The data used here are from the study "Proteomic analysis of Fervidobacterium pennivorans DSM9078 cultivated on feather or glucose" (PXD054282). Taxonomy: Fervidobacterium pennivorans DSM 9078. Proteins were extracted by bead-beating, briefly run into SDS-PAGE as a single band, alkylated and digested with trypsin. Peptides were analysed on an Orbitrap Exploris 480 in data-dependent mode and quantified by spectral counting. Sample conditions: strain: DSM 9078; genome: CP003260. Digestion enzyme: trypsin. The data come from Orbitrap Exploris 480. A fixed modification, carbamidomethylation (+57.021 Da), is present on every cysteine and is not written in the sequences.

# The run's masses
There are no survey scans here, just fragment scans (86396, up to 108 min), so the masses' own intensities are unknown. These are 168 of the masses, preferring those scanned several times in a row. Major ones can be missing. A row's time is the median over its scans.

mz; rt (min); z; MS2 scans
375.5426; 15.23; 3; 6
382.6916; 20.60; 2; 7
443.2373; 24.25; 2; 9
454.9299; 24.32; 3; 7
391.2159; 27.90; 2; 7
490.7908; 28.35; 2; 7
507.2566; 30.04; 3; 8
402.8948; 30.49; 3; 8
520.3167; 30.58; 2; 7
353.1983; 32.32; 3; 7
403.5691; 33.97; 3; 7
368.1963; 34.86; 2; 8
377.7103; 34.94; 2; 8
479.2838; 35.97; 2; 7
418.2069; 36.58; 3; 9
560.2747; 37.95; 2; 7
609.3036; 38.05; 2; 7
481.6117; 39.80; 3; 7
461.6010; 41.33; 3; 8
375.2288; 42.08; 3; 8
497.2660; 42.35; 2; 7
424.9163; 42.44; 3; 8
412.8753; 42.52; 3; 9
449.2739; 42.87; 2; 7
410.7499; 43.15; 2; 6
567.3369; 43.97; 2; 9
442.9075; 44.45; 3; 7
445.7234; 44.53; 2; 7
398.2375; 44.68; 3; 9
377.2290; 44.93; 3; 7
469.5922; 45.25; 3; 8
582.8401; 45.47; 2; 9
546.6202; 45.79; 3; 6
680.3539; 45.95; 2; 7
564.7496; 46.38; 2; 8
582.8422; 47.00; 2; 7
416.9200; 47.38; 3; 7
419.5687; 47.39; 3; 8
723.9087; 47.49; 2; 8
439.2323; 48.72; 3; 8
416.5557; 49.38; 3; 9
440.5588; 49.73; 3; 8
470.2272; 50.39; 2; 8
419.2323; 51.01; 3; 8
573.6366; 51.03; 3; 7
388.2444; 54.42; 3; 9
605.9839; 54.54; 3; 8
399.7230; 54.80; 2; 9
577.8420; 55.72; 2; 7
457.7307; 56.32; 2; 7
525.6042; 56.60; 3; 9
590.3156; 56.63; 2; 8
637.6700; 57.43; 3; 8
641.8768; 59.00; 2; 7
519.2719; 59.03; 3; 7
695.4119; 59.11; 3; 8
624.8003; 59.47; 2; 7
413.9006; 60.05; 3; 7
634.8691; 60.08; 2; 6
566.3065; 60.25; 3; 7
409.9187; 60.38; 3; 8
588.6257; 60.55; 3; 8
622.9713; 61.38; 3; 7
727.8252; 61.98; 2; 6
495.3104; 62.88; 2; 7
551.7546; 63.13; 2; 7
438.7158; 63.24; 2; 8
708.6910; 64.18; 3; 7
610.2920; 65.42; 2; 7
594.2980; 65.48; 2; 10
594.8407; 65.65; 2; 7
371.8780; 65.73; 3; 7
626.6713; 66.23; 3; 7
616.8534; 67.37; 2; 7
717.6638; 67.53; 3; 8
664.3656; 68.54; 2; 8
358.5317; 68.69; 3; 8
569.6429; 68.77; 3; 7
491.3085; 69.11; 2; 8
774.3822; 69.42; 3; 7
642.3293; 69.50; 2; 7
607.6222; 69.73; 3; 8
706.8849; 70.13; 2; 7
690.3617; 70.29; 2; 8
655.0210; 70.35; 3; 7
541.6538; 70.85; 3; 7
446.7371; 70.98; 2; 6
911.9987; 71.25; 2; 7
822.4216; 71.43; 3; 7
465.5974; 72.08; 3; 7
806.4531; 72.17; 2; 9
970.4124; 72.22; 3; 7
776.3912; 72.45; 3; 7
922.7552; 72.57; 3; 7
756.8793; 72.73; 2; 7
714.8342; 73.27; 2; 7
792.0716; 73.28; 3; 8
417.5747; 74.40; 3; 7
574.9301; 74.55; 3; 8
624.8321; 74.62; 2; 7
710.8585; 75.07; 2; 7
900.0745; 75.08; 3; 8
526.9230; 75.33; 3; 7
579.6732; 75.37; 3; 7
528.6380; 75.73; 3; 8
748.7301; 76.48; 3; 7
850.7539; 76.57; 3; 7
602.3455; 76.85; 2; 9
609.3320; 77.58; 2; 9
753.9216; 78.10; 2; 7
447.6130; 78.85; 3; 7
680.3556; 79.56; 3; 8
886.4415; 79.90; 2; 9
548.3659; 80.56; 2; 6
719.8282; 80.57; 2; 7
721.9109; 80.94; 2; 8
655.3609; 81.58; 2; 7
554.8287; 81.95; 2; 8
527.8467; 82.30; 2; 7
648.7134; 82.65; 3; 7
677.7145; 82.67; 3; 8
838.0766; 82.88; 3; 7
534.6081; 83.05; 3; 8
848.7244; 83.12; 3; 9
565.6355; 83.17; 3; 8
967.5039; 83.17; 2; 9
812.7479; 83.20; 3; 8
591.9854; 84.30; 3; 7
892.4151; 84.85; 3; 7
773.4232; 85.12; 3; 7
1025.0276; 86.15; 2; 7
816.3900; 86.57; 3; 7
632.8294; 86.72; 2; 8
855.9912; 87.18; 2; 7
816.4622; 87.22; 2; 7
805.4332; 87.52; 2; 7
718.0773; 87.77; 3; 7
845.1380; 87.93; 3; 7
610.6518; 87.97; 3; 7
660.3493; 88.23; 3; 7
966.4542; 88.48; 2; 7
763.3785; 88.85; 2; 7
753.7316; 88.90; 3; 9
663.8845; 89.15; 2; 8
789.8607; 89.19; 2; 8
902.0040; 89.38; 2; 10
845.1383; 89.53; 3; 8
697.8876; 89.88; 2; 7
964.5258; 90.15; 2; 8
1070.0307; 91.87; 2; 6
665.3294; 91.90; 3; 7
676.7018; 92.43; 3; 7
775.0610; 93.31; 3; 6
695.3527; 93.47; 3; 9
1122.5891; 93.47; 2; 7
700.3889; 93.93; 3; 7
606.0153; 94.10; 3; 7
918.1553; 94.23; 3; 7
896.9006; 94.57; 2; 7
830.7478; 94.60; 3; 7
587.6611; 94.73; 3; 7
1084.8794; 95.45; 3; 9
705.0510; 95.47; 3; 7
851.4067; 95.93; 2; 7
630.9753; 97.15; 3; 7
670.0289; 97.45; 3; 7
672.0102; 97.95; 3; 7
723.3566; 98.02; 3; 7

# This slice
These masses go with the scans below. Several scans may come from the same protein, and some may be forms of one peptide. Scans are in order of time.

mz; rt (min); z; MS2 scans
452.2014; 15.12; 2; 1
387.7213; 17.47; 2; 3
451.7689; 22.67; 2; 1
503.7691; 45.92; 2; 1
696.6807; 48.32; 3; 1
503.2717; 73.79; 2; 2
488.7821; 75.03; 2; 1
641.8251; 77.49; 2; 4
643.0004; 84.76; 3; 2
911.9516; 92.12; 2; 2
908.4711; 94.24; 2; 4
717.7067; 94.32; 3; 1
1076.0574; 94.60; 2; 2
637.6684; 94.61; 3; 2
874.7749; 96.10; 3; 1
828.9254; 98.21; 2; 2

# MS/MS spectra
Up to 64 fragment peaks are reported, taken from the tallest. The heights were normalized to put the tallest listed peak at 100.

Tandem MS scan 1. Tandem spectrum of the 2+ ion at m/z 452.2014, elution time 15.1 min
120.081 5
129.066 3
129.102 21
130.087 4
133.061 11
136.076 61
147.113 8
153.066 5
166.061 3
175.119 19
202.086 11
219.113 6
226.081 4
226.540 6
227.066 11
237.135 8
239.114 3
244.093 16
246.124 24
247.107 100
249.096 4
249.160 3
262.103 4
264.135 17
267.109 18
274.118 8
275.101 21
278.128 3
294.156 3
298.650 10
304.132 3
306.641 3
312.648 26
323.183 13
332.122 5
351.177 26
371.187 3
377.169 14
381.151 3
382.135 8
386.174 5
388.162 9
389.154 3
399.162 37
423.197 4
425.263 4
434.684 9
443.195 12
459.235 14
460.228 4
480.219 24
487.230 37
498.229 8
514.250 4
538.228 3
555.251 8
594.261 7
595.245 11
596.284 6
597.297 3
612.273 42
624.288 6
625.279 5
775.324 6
Annotated peaks:
* 133.061 = y1
* 136.076 = immonium Y
* 237.135 = VH internal
* 239.114 = HE-28 internal
* 244.093 = y2-18
* 249.096 = HE-18 internal
* 262.103 = y2
* 264.135 = a2
* 267.109 = HE internal
* 274.118 = b2-18
* 275.101 = b2-17
* 278.128 = y5^2
* 294.156 = GVH internal
* 306.641 = y6^2
* 312.648 = b6-18^2
* 332.122 = b3-17
* 351.177 = GGVH internal
* 377.169 = b7-18^2
* 381.151 = y3-18
* 382.135 = y3-17
* 386.174 = b7^2
* 388.162 = b4-18
* 399.162 = y3
* 423.197 = GVHE internal
* 443.195 = precursor-18^2
* 480.219 = y4-18
* 487.230 = b5-18
* 498.229 = y4
* 538.228 = y5-17
* 555.251 = y5
* 594.261 = y6-18
* 595.245 = y6-17
* 612.273 = y6
* 624.288 = b6-18
* 625.279 = b6-17
Call: QYGGVHEN [near certain, 99%]
From: Peroxiredoxin (Ferpe_0763, H9UBI7)

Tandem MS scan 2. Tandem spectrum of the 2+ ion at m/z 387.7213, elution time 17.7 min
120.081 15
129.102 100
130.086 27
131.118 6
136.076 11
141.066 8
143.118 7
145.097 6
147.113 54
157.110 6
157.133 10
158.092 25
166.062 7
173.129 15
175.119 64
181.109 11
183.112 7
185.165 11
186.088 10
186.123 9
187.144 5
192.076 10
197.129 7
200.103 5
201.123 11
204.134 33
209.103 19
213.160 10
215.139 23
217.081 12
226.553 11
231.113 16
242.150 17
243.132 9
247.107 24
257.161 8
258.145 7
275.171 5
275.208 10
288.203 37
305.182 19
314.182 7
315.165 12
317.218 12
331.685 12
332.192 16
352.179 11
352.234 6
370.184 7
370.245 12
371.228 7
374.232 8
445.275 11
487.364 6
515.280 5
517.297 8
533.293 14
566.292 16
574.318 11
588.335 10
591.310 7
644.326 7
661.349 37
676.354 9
Annotated peaks:
* 129.102 = y1-18
* 130.086 = y1-17
* 147.113 = y1
* 173.129 = a2
* 183.112 = b2-18
* 186.123 = y2-18
* 201.123 = b2
* 204.134 = y2
* 314.182 = y3-18
* 315.165 = y3-17
* 332.192 = y3
* 445.275 = y4
* 574.318 = y5
* 644.326 = y6-17
* 661.349 = y6
Call: LSEIQGK [near certain, 99%]
From: Peroxiredoxin (Ferpe_0763, H9UBI7)

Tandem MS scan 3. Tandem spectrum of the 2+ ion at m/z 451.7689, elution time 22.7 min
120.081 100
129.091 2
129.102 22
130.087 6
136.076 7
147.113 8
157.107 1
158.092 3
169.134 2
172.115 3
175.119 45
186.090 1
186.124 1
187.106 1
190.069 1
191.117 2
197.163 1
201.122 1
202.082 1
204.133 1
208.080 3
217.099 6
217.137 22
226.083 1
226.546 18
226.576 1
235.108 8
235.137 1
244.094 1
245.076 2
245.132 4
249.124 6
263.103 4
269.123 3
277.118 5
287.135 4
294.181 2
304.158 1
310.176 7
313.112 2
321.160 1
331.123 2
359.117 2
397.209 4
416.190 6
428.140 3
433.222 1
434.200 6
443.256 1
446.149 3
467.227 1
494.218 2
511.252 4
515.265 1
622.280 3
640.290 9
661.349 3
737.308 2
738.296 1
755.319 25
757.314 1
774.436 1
Against scan 2, this peptide measures about 128.10 Da heavier. Shared peaks include scan 2's y1, y2 and y6.
Annotated peaks:
* 129.102 = y1-18
* 130.087 = y1-17
* 147.113 = y1
* 186.124 = y2-18
* 187.106 = y2-17
* 204.133 = y2
* 443.256 = precursor-17^2
* 661.349 = y6
* 774.436 = y7
Call: KLSEIQGK [likely, 65%] or anything else [long shot, 35%]
From: Peroxiredoxin (Ferpe_0763, H9UBI7), if the peptide is right

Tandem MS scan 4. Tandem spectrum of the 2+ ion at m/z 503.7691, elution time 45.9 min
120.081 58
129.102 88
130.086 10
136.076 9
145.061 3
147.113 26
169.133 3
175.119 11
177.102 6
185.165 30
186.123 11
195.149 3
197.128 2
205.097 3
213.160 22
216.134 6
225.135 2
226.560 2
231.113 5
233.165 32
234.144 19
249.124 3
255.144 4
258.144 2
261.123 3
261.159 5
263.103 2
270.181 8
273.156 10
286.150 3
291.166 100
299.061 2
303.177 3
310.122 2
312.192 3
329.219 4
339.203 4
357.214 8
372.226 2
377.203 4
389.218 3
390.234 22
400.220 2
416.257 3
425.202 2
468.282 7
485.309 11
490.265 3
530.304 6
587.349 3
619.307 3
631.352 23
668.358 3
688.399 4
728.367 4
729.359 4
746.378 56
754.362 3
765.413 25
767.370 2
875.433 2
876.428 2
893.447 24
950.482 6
Annotated peaks:
* 120.081 = immonium F
* 175.119 = y1
* 233.165 = a2
* 261.159 = b2
* 286.150 = y2-17
* 303.177 = y2
* 416.257 = y3
* 530.304 = y4
* 631.352 = y5
* 728.367 = y6-18
* 729.359 = y6-17
* 746.378 = y6
* 875.433 = y7-18
* 876.428 = y7-18+i
* 893.447 = y7
Call: LFDTNLQR [near certain, 99%]
From: Peroxiredoxin (Ferpe_0763, H9UBI7)

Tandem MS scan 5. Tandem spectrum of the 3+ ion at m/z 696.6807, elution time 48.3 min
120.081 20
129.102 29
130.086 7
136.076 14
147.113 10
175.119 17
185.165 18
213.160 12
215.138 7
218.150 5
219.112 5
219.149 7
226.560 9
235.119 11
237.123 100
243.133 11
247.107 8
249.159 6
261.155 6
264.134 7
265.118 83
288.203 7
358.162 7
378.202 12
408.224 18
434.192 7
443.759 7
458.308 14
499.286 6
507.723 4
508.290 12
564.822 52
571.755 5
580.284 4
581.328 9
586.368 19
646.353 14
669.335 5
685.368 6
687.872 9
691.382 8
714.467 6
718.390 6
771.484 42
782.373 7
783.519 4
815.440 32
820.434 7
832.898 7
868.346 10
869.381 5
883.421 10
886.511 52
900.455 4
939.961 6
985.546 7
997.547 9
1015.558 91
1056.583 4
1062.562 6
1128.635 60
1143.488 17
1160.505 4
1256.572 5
Annotated peaks:
* 120.081 = immonium F
* 129.102 = y1-18
* 130.086 = y1-17
* 136.076 = immonium Y
* 147.113 = y1
* 218.150 = y2
* 264.134 = a2
* 408.224 = y7^2
* 434.192 = b8-18^2
* 507.723 = b9-18^2
* 571.755 = b11-18^2
* 581.328 = y5
* 718.390 = y6
* 815.440 = y7
* 985.546 = y9
* 1056.583 = y10
* 1143.488 = b11-17
* 1160.505 = b11
* 1256.572 = b12-17
Call: QYGGVHENFAGIPHYTVAK [very likely, 90%]
From: Peroxiredoxin (Ferpe_0763, H9UBI7)

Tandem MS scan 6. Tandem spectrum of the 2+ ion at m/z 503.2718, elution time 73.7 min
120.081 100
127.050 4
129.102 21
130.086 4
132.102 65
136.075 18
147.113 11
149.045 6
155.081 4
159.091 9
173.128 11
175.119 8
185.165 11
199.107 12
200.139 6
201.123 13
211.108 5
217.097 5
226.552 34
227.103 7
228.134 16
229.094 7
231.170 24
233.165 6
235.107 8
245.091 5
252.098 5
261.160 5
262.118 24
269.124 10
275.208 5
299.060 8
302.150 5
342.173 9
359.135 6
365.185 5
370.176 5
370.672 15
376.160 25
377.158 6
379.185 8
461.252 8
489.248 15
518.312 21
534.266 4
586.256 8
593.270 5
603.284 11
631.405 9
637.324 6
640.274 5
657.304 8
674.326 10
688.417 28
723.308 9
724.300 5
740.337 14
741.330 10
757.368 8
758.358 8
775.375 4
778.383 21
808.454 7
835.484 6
Annotated peaks:
* 120.081 = immonium F
* 132.102 = y1
* 173.128 = TV-28 internal
* 200.139 = NL-28 internal
* 201.123 = TV internal
* 228.134 = NL internal
* 229.094 = NN internal
* 231.170 = y2
* 245.091 = b2-17
* 262.118 = b2
* 359.135 = b3-17
* 376.160 = b3
* 461.252 = a4
* 489.248 = b4
* 586.256 = b5-17
* 603.284 = b5
* 657.304 = b6-17
* 674.326 = b6
* 757.368 = b7-18
* 758.358 = b7-17
* 775.375 = b7
Call: FNNLNATVL [near certain, 99%]
From: Peroxiredoxin (Ferpe_0763, H9UBI7)

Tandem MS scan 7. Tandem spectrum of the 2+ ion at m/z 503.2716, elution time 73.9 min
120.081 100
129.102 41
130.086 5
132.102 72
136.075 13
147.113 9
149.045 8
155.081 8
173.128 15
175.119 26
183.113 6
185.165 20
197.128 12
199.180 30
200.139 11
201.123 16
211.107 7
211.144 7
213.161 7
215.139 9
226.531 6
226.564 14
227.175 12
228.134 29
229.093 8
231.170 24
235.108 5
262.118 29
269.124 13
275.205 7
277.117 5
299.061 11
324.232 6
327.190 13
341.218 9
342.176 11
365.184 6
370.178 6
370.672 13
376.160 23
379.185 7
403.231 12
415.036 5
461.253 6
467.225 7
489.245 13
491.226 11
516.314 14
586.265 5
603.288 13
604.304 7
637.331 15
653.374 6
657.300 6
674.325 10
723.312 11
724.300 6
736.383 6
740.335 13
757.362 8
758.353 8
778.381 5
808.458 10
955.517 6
Same precursor as scan 6 and at about the same time. Shared peaks include that scan's b2, b3, b4, b5, b6, y1 and y2.
Annotated peaks:
* 120.081 = immonium F
* 132.102 = y1
* 213.161 = y2-18
* 231.170 = y2
* 262.118 = b2
* 342.176 = NNL internal
* 376.160 = b3
* 461.253 = a4
* 489.245 = b4
* 586.265 = b5-17
* 603.288 = b5
* 657.300 = b6-17
* 674.325 = b6
* 757.362 = b7-18
* 758.353 = b7-17
Call: FNNLNATVL [near certain, 99%]
From: Peroxiredoxin (Ferpe_0763, H9UBI7)

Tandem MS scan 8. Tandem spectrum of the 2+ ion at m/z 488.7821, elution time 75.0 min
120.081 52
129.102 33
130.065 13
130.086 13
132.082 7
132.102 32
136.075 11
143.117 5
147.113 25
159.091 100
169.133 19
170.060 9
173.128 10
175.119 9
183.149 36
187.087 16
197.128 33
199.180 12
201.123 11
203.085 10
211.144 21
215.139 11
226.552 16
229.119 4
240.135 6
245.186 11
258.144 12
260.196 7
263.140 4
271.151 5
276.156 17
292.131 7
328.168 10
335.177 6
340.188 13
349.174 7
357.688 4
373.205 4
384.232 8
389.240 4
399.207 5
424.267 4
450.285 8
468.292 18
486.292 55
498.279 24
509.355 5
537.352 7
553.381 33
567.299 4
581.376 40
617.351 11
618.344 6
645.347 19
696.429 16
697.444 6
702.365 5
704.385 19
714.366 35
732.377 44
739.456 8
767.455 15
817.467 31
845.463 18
Annotated peaks:
* 120.081 = immonium F
* 132.102 = y1
* 245.186 = y2
* 271.151 = b2
* 357.688 = b6-18^2
* 384.232 = b3
* 498.279 = b4
* 617.351 = a5
* 645.347 = b5
* 704.385 = a6
* 714.366 = b6-18
* 732.377 = b6
* 817.467 = a7
* 845.463 = b7
Call: NRLNFSLL [near certain, 98%]
From: Peroxiredoxin (Ferpe_0763, H9UBI7)

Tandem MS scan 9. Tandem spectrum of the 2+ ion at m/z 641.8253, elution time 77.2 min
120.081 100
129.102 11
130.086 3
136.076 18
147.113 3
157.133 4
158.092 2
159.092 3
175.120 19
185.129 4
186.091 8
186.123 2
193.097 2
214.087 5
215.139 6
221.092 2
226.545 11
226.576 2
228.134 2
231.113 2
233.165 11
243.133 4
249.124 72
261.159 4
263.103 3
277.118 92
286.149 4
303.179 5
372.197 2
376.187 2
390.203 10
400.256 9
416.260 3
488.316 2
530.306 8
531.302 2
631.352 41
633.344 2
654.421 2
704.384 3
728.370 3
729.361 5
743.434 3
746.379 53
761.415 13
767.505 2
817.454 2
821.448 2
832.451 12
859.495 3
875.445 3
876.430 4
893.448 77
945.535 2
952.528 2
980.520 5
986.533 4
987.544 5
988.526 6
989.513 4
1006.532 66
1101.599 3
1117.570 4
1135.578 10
Against scan 4, this peptide measures about 276.11 Da heavier. Shared peaks include scan 4's y1, y2, y3, y4, y5, y6 and y7.
Annotated peaks:
* 120.081 = immonium F
* 158.092 = y1-17
* 175.120 = y1
* 215.139 = EL-28 internal
* 228.134 = NL internal
* 233.165 = LF-28 internal
* 243.133 = EL internal
* 249.124 = a2
* 261.159 = LF internal
* 263.103 = FD internal
* 277.118 = b2
* 286.149 = y2-17
* 303.179 = y2
* 372.197 = b3-18
* 376.187 = LFD internal
* 390.203 = b3
* 416.260 = y3
* 530.306 = y4
* 631.352 = y5
* 728.370 = y6-18
* 729.361 = y6-17
* 746.379 = y6
* 875.445 = y7-18
* 876.430 = y7-17
* 893.448 = y7
* 988.526 = y8-18
* 989.513 = y8-17
* 1006.532 = y8
* 1117.570 = y9-18
* 1135.578 = y9
Call: FELFDTNLQR [near certain, 99%]
From: Peroxiredoxin (Ferpe_0763, H9UBI7)

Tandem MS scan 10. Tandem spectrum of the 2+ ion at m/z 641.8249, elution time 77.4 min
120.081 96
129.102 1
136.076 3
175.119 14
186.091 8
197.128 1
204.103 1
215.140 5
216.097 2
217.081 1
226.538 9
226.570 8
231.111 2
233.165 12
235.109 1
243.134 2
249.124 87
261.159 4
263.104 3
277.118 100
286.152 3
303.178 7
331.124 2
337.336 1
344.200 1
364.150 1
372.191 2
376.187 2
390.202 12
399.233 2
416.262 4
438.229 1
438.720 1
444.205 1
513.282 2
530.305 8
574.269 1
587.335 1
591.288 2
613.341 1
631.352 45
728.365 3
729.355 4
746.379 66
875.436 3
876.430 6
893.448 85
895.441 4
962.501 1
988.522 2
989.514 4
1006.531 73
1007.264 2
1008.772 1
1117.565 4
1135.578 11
The same precursor as scan 9 and at about the same time. The peaks in common include that scan's y2, y3, y4, y5, y6, y7, y8 and y9.
Annotated peaks:
* 120.081 = immonium F
* 175.119 = y1
* 215.140 = EL-28 internal
* 216.097 = TN internal
* 217.081 = DT internal
* 233.165 = LF-28 internal
* 235.109 = FD-28 internal
* 243.134 = EL internal
* 249.124 = a2
* 261.159 = LF internal
* 263.104 = FD internal
* 277.118 = b2
* 286.152 = y2-17
* 303.178 = y2
* 331.124 = DTN internal
* 364.150 = FDT internal
* 372.191 = b3-18
* 376.187 = LFD internal
* 390.202 = b3
* 399.233 = y3-17
* 416.262 = y3
* 513.282 = y4-17
* 530.305 = y4
* 613.341 = y5-18
* 631.352 = y5
* 728.365 = y6-18
* 729.355 = y6-17
* 746.379 = y6
* 875.436 = y7-18
* 876.430 = y7-17
* 893.448 = y7
* 988.522 = y8-18
* 989.514 = y8-17
* 1006.531 = y8
* 1117.565 = y9-18
* 1135.578 = y9
Call: FELFDTNLQR [near certain, 99%]
From: Peroxiredoxin (Ferpe_0763, H9UBI7)

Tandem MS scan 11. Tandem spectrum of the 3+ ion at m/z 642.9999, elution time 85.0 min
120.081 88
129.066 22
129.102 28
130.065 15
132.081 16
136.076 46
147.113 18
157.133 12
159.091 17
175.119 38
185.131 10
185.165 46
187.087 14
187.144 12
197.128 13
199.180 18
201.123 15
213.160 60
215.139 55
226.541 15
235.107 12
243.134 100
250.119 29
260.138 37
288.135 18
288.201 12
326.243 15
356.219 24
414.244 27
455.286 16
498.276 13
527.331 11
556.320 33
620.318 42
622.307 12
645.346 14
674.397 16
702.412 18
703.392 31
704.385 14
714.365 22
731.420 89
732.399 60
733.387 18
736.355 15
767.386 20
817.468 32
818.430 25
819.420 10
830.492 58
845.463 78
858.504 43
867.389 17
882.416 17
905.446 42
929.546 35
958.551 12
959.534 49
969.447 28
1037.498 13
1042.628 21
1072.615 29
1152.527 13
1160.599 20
Relative to scan 8, the neutral mass is about 950.43 Da heavier. Shared peaks include that scan's b4, b5 and b7.
Annotated peaks:
* 120.081 = immonium F
* 175.119 = y1
* 498.276 = b4
* 556.320 = y6-64
* 620.318 = y6
* 645.346 = b5
* 703.392 = y7-64
* 714.365 = b6-18
* 767.386 = y7
* 817.468 = a7
* 845.463 = b7
* 882.416 = y8
* 905.446 = y9-64
* 958.551 = b8
* 969.447 = y9
* 1160.599 = b10
Call: NRLNFSLLSDFGGM[+15.9949]IAR [near certain, 99%]
From: Peroxiredoxin (Ferpe_0763, H9UBI7)

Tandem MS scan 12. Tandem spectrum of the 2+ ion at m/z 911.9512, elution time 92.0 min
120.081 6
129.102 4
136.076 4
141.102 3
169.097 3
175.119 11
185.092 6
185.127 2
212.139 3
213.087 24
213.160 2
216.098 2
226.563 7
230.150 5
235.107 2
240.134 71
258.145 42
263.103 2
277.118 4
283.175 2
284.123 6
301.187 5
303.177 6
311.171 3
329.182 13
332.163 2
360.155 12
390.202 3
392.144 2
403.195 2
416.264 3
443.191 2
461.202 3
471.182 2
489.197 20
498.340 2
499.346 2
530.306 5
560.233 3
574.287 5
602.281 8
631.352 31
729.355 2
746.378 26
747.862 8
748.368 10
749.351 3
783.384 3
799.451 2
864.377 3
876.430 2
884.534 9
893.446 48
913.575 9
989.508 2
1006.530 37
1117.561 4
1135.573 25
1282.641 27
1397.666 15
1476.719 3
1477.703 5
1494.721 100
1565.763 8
Compared with scan 9, the neutral mass is about 540.25 Da heavier. Shared peaks include scan 9's y2, y3, y4, y5, y6, y7, y8 and y9.
Annotated peaks:
* 120.081 = immonium F
* 141.102 = AP-28 internal
* 169.097 = AP internal
* 175.119 = y1
* 185.092 = PD-28 internal
* 185.127 = IA internal
* 213.087 = PD internal
* 216.098 = TN internal
* 230.150 = a3
* 235.107 = DF-28 internal
* 240.134 = b3-18
* 258.145 = b3
* 263.103 = DF internal
* 277.118 = FE internal
* 284.123 = APD internal
* 301.187 = a4
* 303.177 = y2
* 311.171 = b4-18
* 329.182 = b4
* 360.155 = PDF internal
* 390.202 = FEL internal
* 392.144 = DFE internal
* 416.264 = y3
* 489.197 = PDFE internal
* 530.306 = y4
* 602.281 = PDFEL internal
* 631.352 = y5
* 729.355 = y6-17
* 746.378 = y6
* 747.862 = y12^2
* 748.368 = y12^2+i
* 749.351 = PDFELF internal
* 783.384 = y13^2
* 893.446 = y7
* 989.508 = y8-17
* 1006.530 = y8
* 1117.561 = y9-18
* 1135.573 = y9
* 1282.641 = y10
* 1397.666 = y11
* 1476.719 = y12-18
* 1477.703 = y12-17
* 1494.721 = y12
* 1565.763 = y13
Call: GSIAPDFELFDTNLQR [near certain, 99%]
From: Peroxiredoxin (Ferpe_0763, H9UBI7)

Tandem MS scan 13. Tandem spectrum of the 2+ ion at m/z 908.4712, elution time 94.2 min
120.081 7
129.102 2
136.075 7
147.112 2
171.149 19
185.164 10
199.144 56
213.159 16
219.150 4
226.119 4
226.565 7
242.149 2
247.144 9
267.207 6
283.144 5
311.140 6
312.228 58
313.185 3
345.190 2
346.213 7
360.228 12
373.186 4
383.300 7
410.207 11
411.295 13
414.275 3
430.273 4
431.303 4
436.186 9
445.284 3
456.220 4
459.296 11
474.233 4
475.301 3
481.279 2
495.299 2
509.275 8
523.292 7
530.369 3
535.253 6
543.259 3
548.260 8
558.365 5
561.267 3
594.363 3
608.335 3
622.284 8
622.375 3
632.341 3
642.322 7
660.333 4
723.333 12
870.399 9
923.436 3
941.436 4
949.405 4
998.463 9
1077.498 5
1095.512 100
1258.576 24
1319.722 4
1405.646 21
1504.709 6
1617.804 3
Annotated peaks:
* 120.081 = immonium F
* 129.102 = y1-18
* 136.075 = immonium Y
* 147.112 = y1
* 171.149 = a2
* 185.164 = VL-28 internal
* 199.144 = b2
* 213.159 = VL internal
* 219.150 = VF-28 internal
* 226.119 = PGA internal
* 247.144 = VF internal
* 283.144 = FY-28 internal
* 311.140 = FY internal
* 312.228 = b3
* 360.228 = LVF internal
* 373.186 = PGAF internal
* 383.300 = a4
* 410.207 = VFY internal
* 411.295 = b4
* 436.186 = y3
* 459.296 = VLVF internal
* 474.233 = PGAFT internal
* 523.292 = LVFY internal
* 530.369 = a5
* 535.253 = y4
* 548.260 = y10^2
* 558.365 = b5
* 561.267 = PGAFTS internal
* 622.284 = y5
* 723.333 = y6
* 870.399 = y7
* 923.436 = y8-18
* 941.436 = y8
* 998.463 = y9
* 1077.498 = y10-18
* 1095.512 = y10
* 1258.576 = y11
* 1405.646 = y12
* 1504.709 = y13
* 1617.804 = y14
Call: VVLVFYPGAFTSVCEK [near certain, 99%]
From: Peroxiredoxin (Ferpe_0763, H9UBI7)

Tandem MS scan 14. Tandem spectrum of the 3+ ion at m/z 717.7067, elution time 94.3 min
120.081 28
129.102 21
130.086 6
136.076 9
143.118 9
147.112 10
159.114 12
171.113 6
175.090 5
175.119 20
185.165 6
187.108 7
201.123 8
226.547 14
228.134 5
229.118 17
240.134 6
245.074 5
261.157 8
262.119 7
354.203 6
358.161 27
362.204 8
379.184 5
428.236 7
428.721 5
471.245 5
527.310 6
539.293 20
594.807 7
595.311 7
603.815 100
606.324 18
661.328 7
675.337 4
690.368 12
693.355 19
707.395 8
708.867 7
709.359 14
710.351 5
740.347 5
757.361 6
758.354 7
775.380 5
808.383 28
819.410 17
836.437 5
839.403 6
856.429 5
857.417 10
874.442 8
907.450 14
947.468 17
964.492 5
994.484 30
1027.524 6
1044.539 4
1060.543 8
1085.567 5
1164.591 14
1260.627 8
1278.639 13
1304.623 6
Annotated peaks:
* 120.081 = immonium F
* 129.102 = y1-18
* 130.086 = y1-17
* 147.112 = y1
* 261.157 = y2
* 262.119 = b2
* 362.204 = y3
* 606.324 = y5
* 693.355 = y6
* 757.361 = b7-18
* 758.354 = b7-17
* 775.380 = b7
* 808.383 = y7
* 856.429 = b8-18
* 857.417 = b8-17
* 874.442 = b8
* 907.450 = y8
* 994.484 = y9
* 1027.524 = b10-17
* 1044.539 = b10
* 1164.591 = y11
Call: FNNLNATVLGISVDSPFTNK [near certain, 99%]
From: Peroxiredoxin (Ferpe_0763, H9UBI7)

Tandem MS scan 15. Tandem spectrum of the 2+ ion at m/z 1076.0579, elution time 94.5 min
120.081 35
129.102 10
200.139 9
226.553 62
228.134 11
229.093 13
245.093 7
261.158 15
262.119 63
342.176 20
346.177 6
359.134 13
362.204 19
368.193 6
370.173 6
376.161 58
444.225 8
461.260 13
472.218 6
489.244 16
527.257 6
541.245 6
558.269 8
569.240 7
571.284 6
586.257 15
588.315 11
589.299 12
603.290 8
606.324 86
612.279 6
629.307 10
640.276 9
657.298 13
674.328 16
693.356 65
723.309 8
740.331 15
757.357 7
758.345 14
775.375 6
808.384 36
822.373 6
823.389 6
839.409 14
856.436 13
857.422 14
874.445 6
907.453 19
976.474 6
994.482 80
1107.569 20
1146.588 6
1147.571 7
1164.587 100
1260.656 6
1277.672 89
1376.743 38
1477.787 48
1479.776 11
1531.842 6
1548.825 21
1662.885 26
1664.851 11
The same neutral mass as scan 14, at another charge and at about the same time. Shared peaks include scan 14's y2, y3, y5, y6, y7, y8, y9 and y11.
Annotated peaks:
* 120.081 = immonium F
* 129.102 = y1-18
* 200.139 = NL-28 internal
* 228.134 = NL internal
* 229.093 = NN internal
* 245.093 = b2-17
* 261.158 = y2
* 262.119 = b2
* 342.176 = NNL internal
* 346.177 = PFT internal
* 359.134 = b3-17
* 362.204 = y3
* 376.161 = b3
* 472.218 = b4-17
* 489.244 = b4
* 586.257 = b5-17
* 588.315 = y5-18
* 589.299 = y5-17
* 603.290 = b5
* 606.324 = y5
* 657.298 = b6-17
* 674.328 = b6
* 693.356 = y6
* 757.357 = b7-18
* 758.345 = b7-17
* 775.375 = b7
* 808.384 = y7
* 856.436 = b8-18
* 857.422 = b8-17
* 874.445 = b8
* 907.453 = y8
* 976.474 = y9-18
* 994.482 = y9
* 1107.569 = y10
* 1146.588 = y11-18
* 1147.571 = y11-17
* 1164.587 = y11
* 1260.656 = y12-17
* 1277.672 = y12
* 1376.743 = y13
* 1477.787 = y14
* 1548.825 = y15
* 1662.885 = y16
Call: FNNLNATVLGISVDSPFTNK [near certain, 99%]
From: Peroxiredoxin (Ferpe_0763, H9UBI7)

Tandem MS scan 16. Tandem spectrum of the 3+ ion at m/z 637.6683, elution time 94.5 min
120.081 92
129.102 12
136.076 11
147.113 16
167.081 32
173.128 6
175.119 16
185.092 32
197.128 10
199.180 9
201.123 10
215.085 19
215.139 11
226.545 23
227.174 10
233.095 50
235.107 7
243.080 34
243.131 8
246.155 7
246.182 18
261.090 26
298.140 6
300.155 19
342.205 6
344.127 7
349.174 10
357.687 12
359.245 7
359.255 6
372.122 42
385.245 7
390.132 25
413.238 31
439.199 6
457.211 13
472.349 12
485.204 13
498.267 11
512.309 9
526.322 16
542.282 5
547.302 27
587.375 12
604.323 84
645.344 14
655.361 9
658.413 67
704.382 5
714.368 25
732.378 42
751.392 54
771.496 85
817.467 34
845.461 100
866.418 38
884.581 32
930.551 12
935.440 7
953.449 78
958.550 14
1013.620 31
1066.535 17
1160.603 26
Against scan 11, this peptide measures about 15.99 Da lighter. The peaks in common include scan 11's b5, b7, b8, b10 and y1. Moved by the same mass: scan 11's y6 to 604.323, y7 to 751.392, y8 to 866.418, y9 to 953.449.
Annotated peaks:
* 120.081 = immonium F
* 173.128 = SL-28 internal
* 175.119 = y1
* 199.180 = LL-28 internal
* 201.123 = SL internal
* 227.174 = LL internal
* 235.107 = FS internal
* 246.155 = y2
* 357.687 = b6-18^2
* 547.302 = y5
* 604.323 = y6
* 645.344 = b5
* 704.382 = a6
* 714.368 = b6-18
* 732.378 = b6
* 751.392 = y7
* 817.467 = a7
* 845.461 = b7
* 866.418 = y8
* 930.551 = a8
* 935.440 = y9-18
* 953.449 = y9
* 958.550 = b8
* 1066.535 = y10
* 1160.603 = b10
Call: NRLNFSLLSDFGGMIAR [near certain, 99%]
From: Peroxiredoxin (Ferpe_0763, H9UBI7)
Probable second peptide in the scan: EMEIIADLIVK [z=2] - y1 147.113, y2 246.182, b2 261.090, b3 390.132, y4 472.349, y5 587.375, y6 658.413, y7 771.496, y8 884.581, y9 1013.620

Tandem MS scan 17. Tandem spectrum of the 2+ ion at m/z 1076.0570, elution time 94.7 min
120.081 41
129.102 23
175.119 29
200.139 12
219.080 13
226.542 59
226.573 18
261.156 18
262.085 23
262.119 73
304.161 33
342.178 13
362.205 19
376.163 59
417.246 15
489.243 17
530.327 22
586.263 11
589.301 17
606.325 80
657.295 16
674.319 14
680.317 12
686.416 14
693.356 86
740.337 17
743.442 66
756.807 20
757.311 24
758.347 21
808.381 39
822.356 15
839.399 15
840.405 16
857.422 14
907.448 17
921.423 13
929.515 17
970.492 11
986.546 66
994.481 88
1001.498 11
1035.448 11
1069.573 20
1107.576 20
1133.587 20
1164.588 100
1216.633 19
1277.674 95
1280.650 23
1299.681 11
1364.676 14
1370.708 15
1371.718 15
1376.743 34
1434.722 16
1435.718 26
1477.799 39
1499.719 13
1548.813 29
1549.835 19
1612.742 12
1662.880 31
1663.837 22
Same neutral mass as scan 14, at another charge and at about the same time. The peaks in common include that scan's y2, y3, y5, y6, y7, y8, y9 and y11.
Annotated peaks:
* 120.081 = immonium F
* 129.102 = y1-18
* 261.156 = y2
* 262.119 = b2
* 342.178 = NNL internal
* 362.205 = y3
* 376.163 = b3
* 489.243 = b4
* 586.263 = b5-17
* 589.301 = y5-17
* 606.325 = y5
* 657.295 = b6-17
* 674.319 = b6
* 693.356 = y6
* 758.347 = b7-17
* 808.381 = y7
* 857.422 = b8-17
* 907.448 = y8
* 970.492 = b9-17
* 994.481 = y9
* 1107.576 = y10
* 1164.588 = y11
* 1277.674 = y12
* 1376.743 = y13
* 1477.799 = y14
* 1548.813 = y15
* 1662.880 = y16
Call: FNNLNATVLGISVDSPFTNK [near certain, 99%]
From: Peroxiredoxin (Ferpe_0763, H9UBI7)

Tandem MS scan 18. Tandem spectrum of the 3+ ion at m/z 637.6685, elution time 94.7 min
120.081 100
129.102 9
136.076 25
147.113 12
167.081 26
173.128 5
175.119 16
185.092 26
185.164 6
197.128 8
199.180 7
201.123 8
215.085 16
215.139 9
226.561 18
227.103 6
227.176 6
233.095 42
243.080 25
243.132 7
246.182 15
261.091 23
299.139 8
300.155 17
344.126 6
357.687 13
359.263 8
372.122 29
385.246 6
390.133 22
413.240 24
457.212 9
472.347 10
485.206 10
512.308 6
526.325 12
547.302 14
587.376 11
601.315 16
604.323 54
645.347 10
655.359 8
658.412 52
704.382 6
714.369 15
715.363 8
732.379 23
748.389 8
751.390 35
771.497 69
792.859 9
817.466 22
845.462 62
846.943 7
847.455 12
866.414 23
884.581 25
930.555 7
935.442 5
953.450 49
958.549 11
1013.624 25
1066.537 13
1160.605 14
The same precursor as scan 16 and at about the same time. Shared peaks include that scan's b10, y1, y5, y6, y7, y8, y9 and y10.
Annotated peaks:
* 120.081 = immonium F
* 175.119 = y1
* 357.687 = b6-18^2
* 547.302 = y5
* 604.323 = y6
* 645.347 = b5
* 704.382 = a6
* 714.369 = b6-18
* 732.379 = b6
* 751.390 = y7
* 817.466 = a7
* 845.462 = b7
* 866.414 = y8
* 930.555 = a8
* 935.442 = y9-18
* 953.450 = y9
* 958.549 = b8
* 1066.537 = y10
* 1160.605 = b10
Call: NRLNFSLLSDFGGMIAR [near certain, 99%]
From: Peroxiredoxin (Ferpe_0763, H9UBI7)
Probable second peptide in the scan: EMEIIADLIVK [z=2] - y1 147.113, y2 246.182, b2 261.091, y3 359.263, b3 390.133, y4 472.347, y5 587.376, y6 658.412, y7 771.497, y8 884.581, y9 1013.624

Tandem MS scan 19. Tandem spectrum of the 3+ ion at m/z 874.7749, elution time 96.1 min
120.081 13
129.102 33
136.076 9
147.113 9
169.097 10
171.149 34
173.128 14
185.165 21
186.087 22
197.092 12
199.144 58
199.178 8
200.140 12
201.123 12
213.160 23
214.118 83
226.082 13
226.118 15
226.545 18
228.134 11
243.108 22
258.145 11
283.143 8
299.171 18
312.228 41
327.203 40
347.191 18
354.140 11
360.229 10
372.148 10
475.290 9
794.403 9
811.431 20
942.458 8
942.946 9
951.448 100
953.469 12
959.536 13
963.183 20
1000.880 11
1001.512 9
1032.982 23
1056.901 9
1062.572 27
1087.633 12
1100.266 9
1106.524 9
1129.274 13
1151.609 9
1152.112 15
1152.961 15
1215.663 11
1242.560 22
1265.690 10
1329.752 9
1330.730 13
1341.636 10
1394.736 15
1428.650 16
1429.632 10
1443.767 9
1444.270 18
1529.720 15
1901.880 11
Compared with scan 13, the neutral mass is about 806.38 Da heavier. Recurring here: scan 13's b2 and b3. Moved by the same mass: that scan's y1 to 953.469 (y7 here), y3 to 1242.560 (y9 here), y4 to 1341.636 (y10 here), y5 to 1428.650 (y11 here), y6 to 1529.720 (y12 here).
Annotated peaks:
* 120.081 = immonium F
* 136.076 = immonium Y
* 171.149 = a2
* 199.144 = b2
* 226.118 = PGA internal
* 312.228 = b3
* 360.229 = LVF internal
* 942.458 = y16-18^2
* 942.946 = y16-17^2
* 951.448 = y16^2
* 953.469 = y7
* 1032.982 = y17^2
* 1106.524 = y18^2
* 1242.560 = y9
* 1341.636 = y10
* 1428.650 = y11
* 1529.720 = y12
* 1901.880 = y16
Call: VVLVFYPGAFTSVCEKELCTFR [very likely, 90%]
From: Peroxiredoxin (Ferpe_0763, H9UBI7)

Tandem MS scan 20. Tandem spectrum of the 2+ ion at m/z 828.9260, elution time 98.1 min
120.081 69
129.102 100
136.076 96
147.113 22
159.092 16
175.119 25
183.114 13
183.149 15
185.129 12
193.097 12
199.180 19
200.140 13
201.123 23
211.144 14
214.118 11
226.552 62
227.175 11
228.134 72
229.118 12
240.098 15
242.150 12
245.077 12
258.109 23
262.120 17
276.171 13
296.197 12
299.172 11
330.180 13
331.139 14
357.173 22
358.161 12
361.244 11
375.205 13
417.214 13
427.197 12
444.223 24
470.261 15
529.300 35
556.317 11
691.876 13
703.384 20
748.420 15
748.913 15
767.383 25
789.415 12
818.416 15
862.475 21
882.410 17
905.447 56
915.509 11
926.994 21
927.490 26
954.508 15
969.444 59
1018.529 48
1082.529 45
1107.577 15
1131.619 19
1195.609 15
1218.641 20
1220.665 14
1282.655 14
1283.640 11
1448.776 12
Compared with scan 11, the neutral mass is about 270.14 Da lighter. The peaks in common include that scan's y1, y7, y8 and y9. Moved by the same mass: that scan's b4 to 228.134 (b2 here), b5 to 375.205 (b3 here).
Annotated peaks:
* 120.081 = immonium F
* 175.119 = y1
* 200.140 = a2
* 228.134 = b2
* 262.120 = FGG internal
* 375.205 = b3
* 444.223 = b4-18
* 556.317 = y6-64
* 703.384 = y7-64
* 767.383 = y7
* 818.416 = y8-64
* 882.410 = y8
* 905.447 = y9-64
* 969.444 = y9
* 1018.529 = y10-64
* 1082.529 = y10
* 1131.619 = y11-64
* 1195.609 = y11
* 1218.641 = y12-64
* 1282.655 = y12
Call: LNFSLLSDFGGM[+15.9949]IAR [near certain, 99%]
From: Peroxiredoxin (Ferpe_0763, H9UBI7)

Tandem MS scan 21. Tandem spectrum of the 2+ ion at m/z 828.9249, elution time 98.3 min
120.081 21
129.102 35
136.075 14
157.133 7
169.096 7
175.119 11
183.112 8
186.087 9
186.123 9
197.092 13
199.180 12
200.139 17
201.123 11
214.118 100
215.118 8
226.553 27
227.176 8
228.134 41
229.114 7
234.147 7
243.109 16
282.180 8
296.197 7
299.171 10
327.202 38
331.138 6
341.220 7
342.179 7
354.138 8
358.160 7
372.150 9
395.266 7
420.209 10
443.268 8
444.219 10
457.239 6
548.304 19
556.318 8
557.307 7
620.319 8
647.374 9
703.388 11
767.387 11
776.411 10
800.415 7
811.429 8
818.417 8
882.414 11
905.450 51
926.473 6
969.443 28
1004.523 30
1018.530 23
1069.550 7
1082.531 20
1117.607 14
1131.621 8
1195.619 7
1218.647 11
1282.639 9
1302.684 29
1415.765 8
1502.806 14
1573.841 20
The same precursor as scan 20 and at about the same time. Recurring here: that scan's b2, y1, y7, y8, y9, y10, y11 and y12.
Annotated peaks:
* 120.081 = immonium F
* 175.119 = y1
* 200.139 = a2
* 228.134 = b2
* 444.219 = b4-18
* 556.318 = y6-64
* 557.307 = b5-18
* 620.319 = y6
* 703.388 = y7-64
* 767.387 = y7
* 818.417 = y8-64
* 882.414 = y8
* 905.450 = y9-64
* 969.443 = y9
* 1018.530 = y10-64
* 1082.531 = y10
* 1131.621 = y11-64
* 1195.619 = y11
* 1218.647 = y12-64
* 1282.639 = y12
Call: LNFSLLSDFGGM[+15.9949]IAR [near certain, 99%]
From: Peroxiredoxin (Ferpe_0763, H9UBI7)

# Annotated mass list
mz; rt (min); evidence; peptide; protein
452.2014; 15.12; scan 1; QYGGVHEN; Peroxiredoxin (H9UBI7)
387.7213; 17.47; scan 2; LSEIQGK; Peroxiredoxin (H9UBI7)
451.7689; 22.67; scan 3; KLSEIQGK (uncertain); Peroxiredoxin (H9UBI7), if the peptide is right
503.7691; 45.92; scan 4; LFDTNLQR; Peroxiredoxin (H9UBI7)
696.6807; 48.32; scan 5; QYGGVHENFAGIPHYTVAK; Peroxiredoxin (H9UBI7)
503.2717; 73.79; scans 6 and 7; FNNLNATVL; Peroxiredoxin (H9UBI7)
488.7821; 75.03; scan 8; NRLNFSLL; Peroxiredoxin (H9UBI7)
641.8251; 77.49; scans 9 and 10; FELFDTNLQR; Peroxiredoxin (H9UBI7)
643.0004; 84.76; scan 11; NRLNFSLLSDFGGM[+15.9949]IAR; Peroxiredoxin (H9UBI7)
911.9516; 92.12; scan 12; GSIAPDFELFDTNLQR; Peroxiredoxin (H9UBI7)
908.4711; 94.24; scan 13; VVLVFYPGAFTSVCEK; Peroxiredoxin (H9UBI7)
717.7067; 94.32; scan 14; FNNLNATVLGISVDSPFTNK; Peroxiredoxin (H9UBI7)
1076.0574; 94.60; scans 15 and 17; FNNLNATVLGISVDSPFTNK; Peroxiredoxin (H9UBI7)
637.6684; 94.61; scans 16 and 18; NRLNFSLLSDFGGMIAR; Peroxiredoxin (H9UBI7)
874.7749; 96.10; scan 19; VVLVFYPGAFTSVCEKELCTFR; Peroxiredoxin (H9UBI7)
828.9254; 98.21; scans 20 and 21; LNFSLLSDFGGM[+15.9949]IAR; Peroxiredoxin (H9UBI7)

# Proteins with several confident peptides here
- Scans 1, 2, 4, 5, 6, 7, 8, 9, 10, 11, 12, 13, 14, 15, 16, 17, 18, 19, 20 and 21: 13 peptides of Peroxiredoxin (Ferpe_0763, H9UBI7). These scans cover residues 5-20, 23-51, 57-76 and 82-117 of its 150 residues. Scan 3 may belong here too.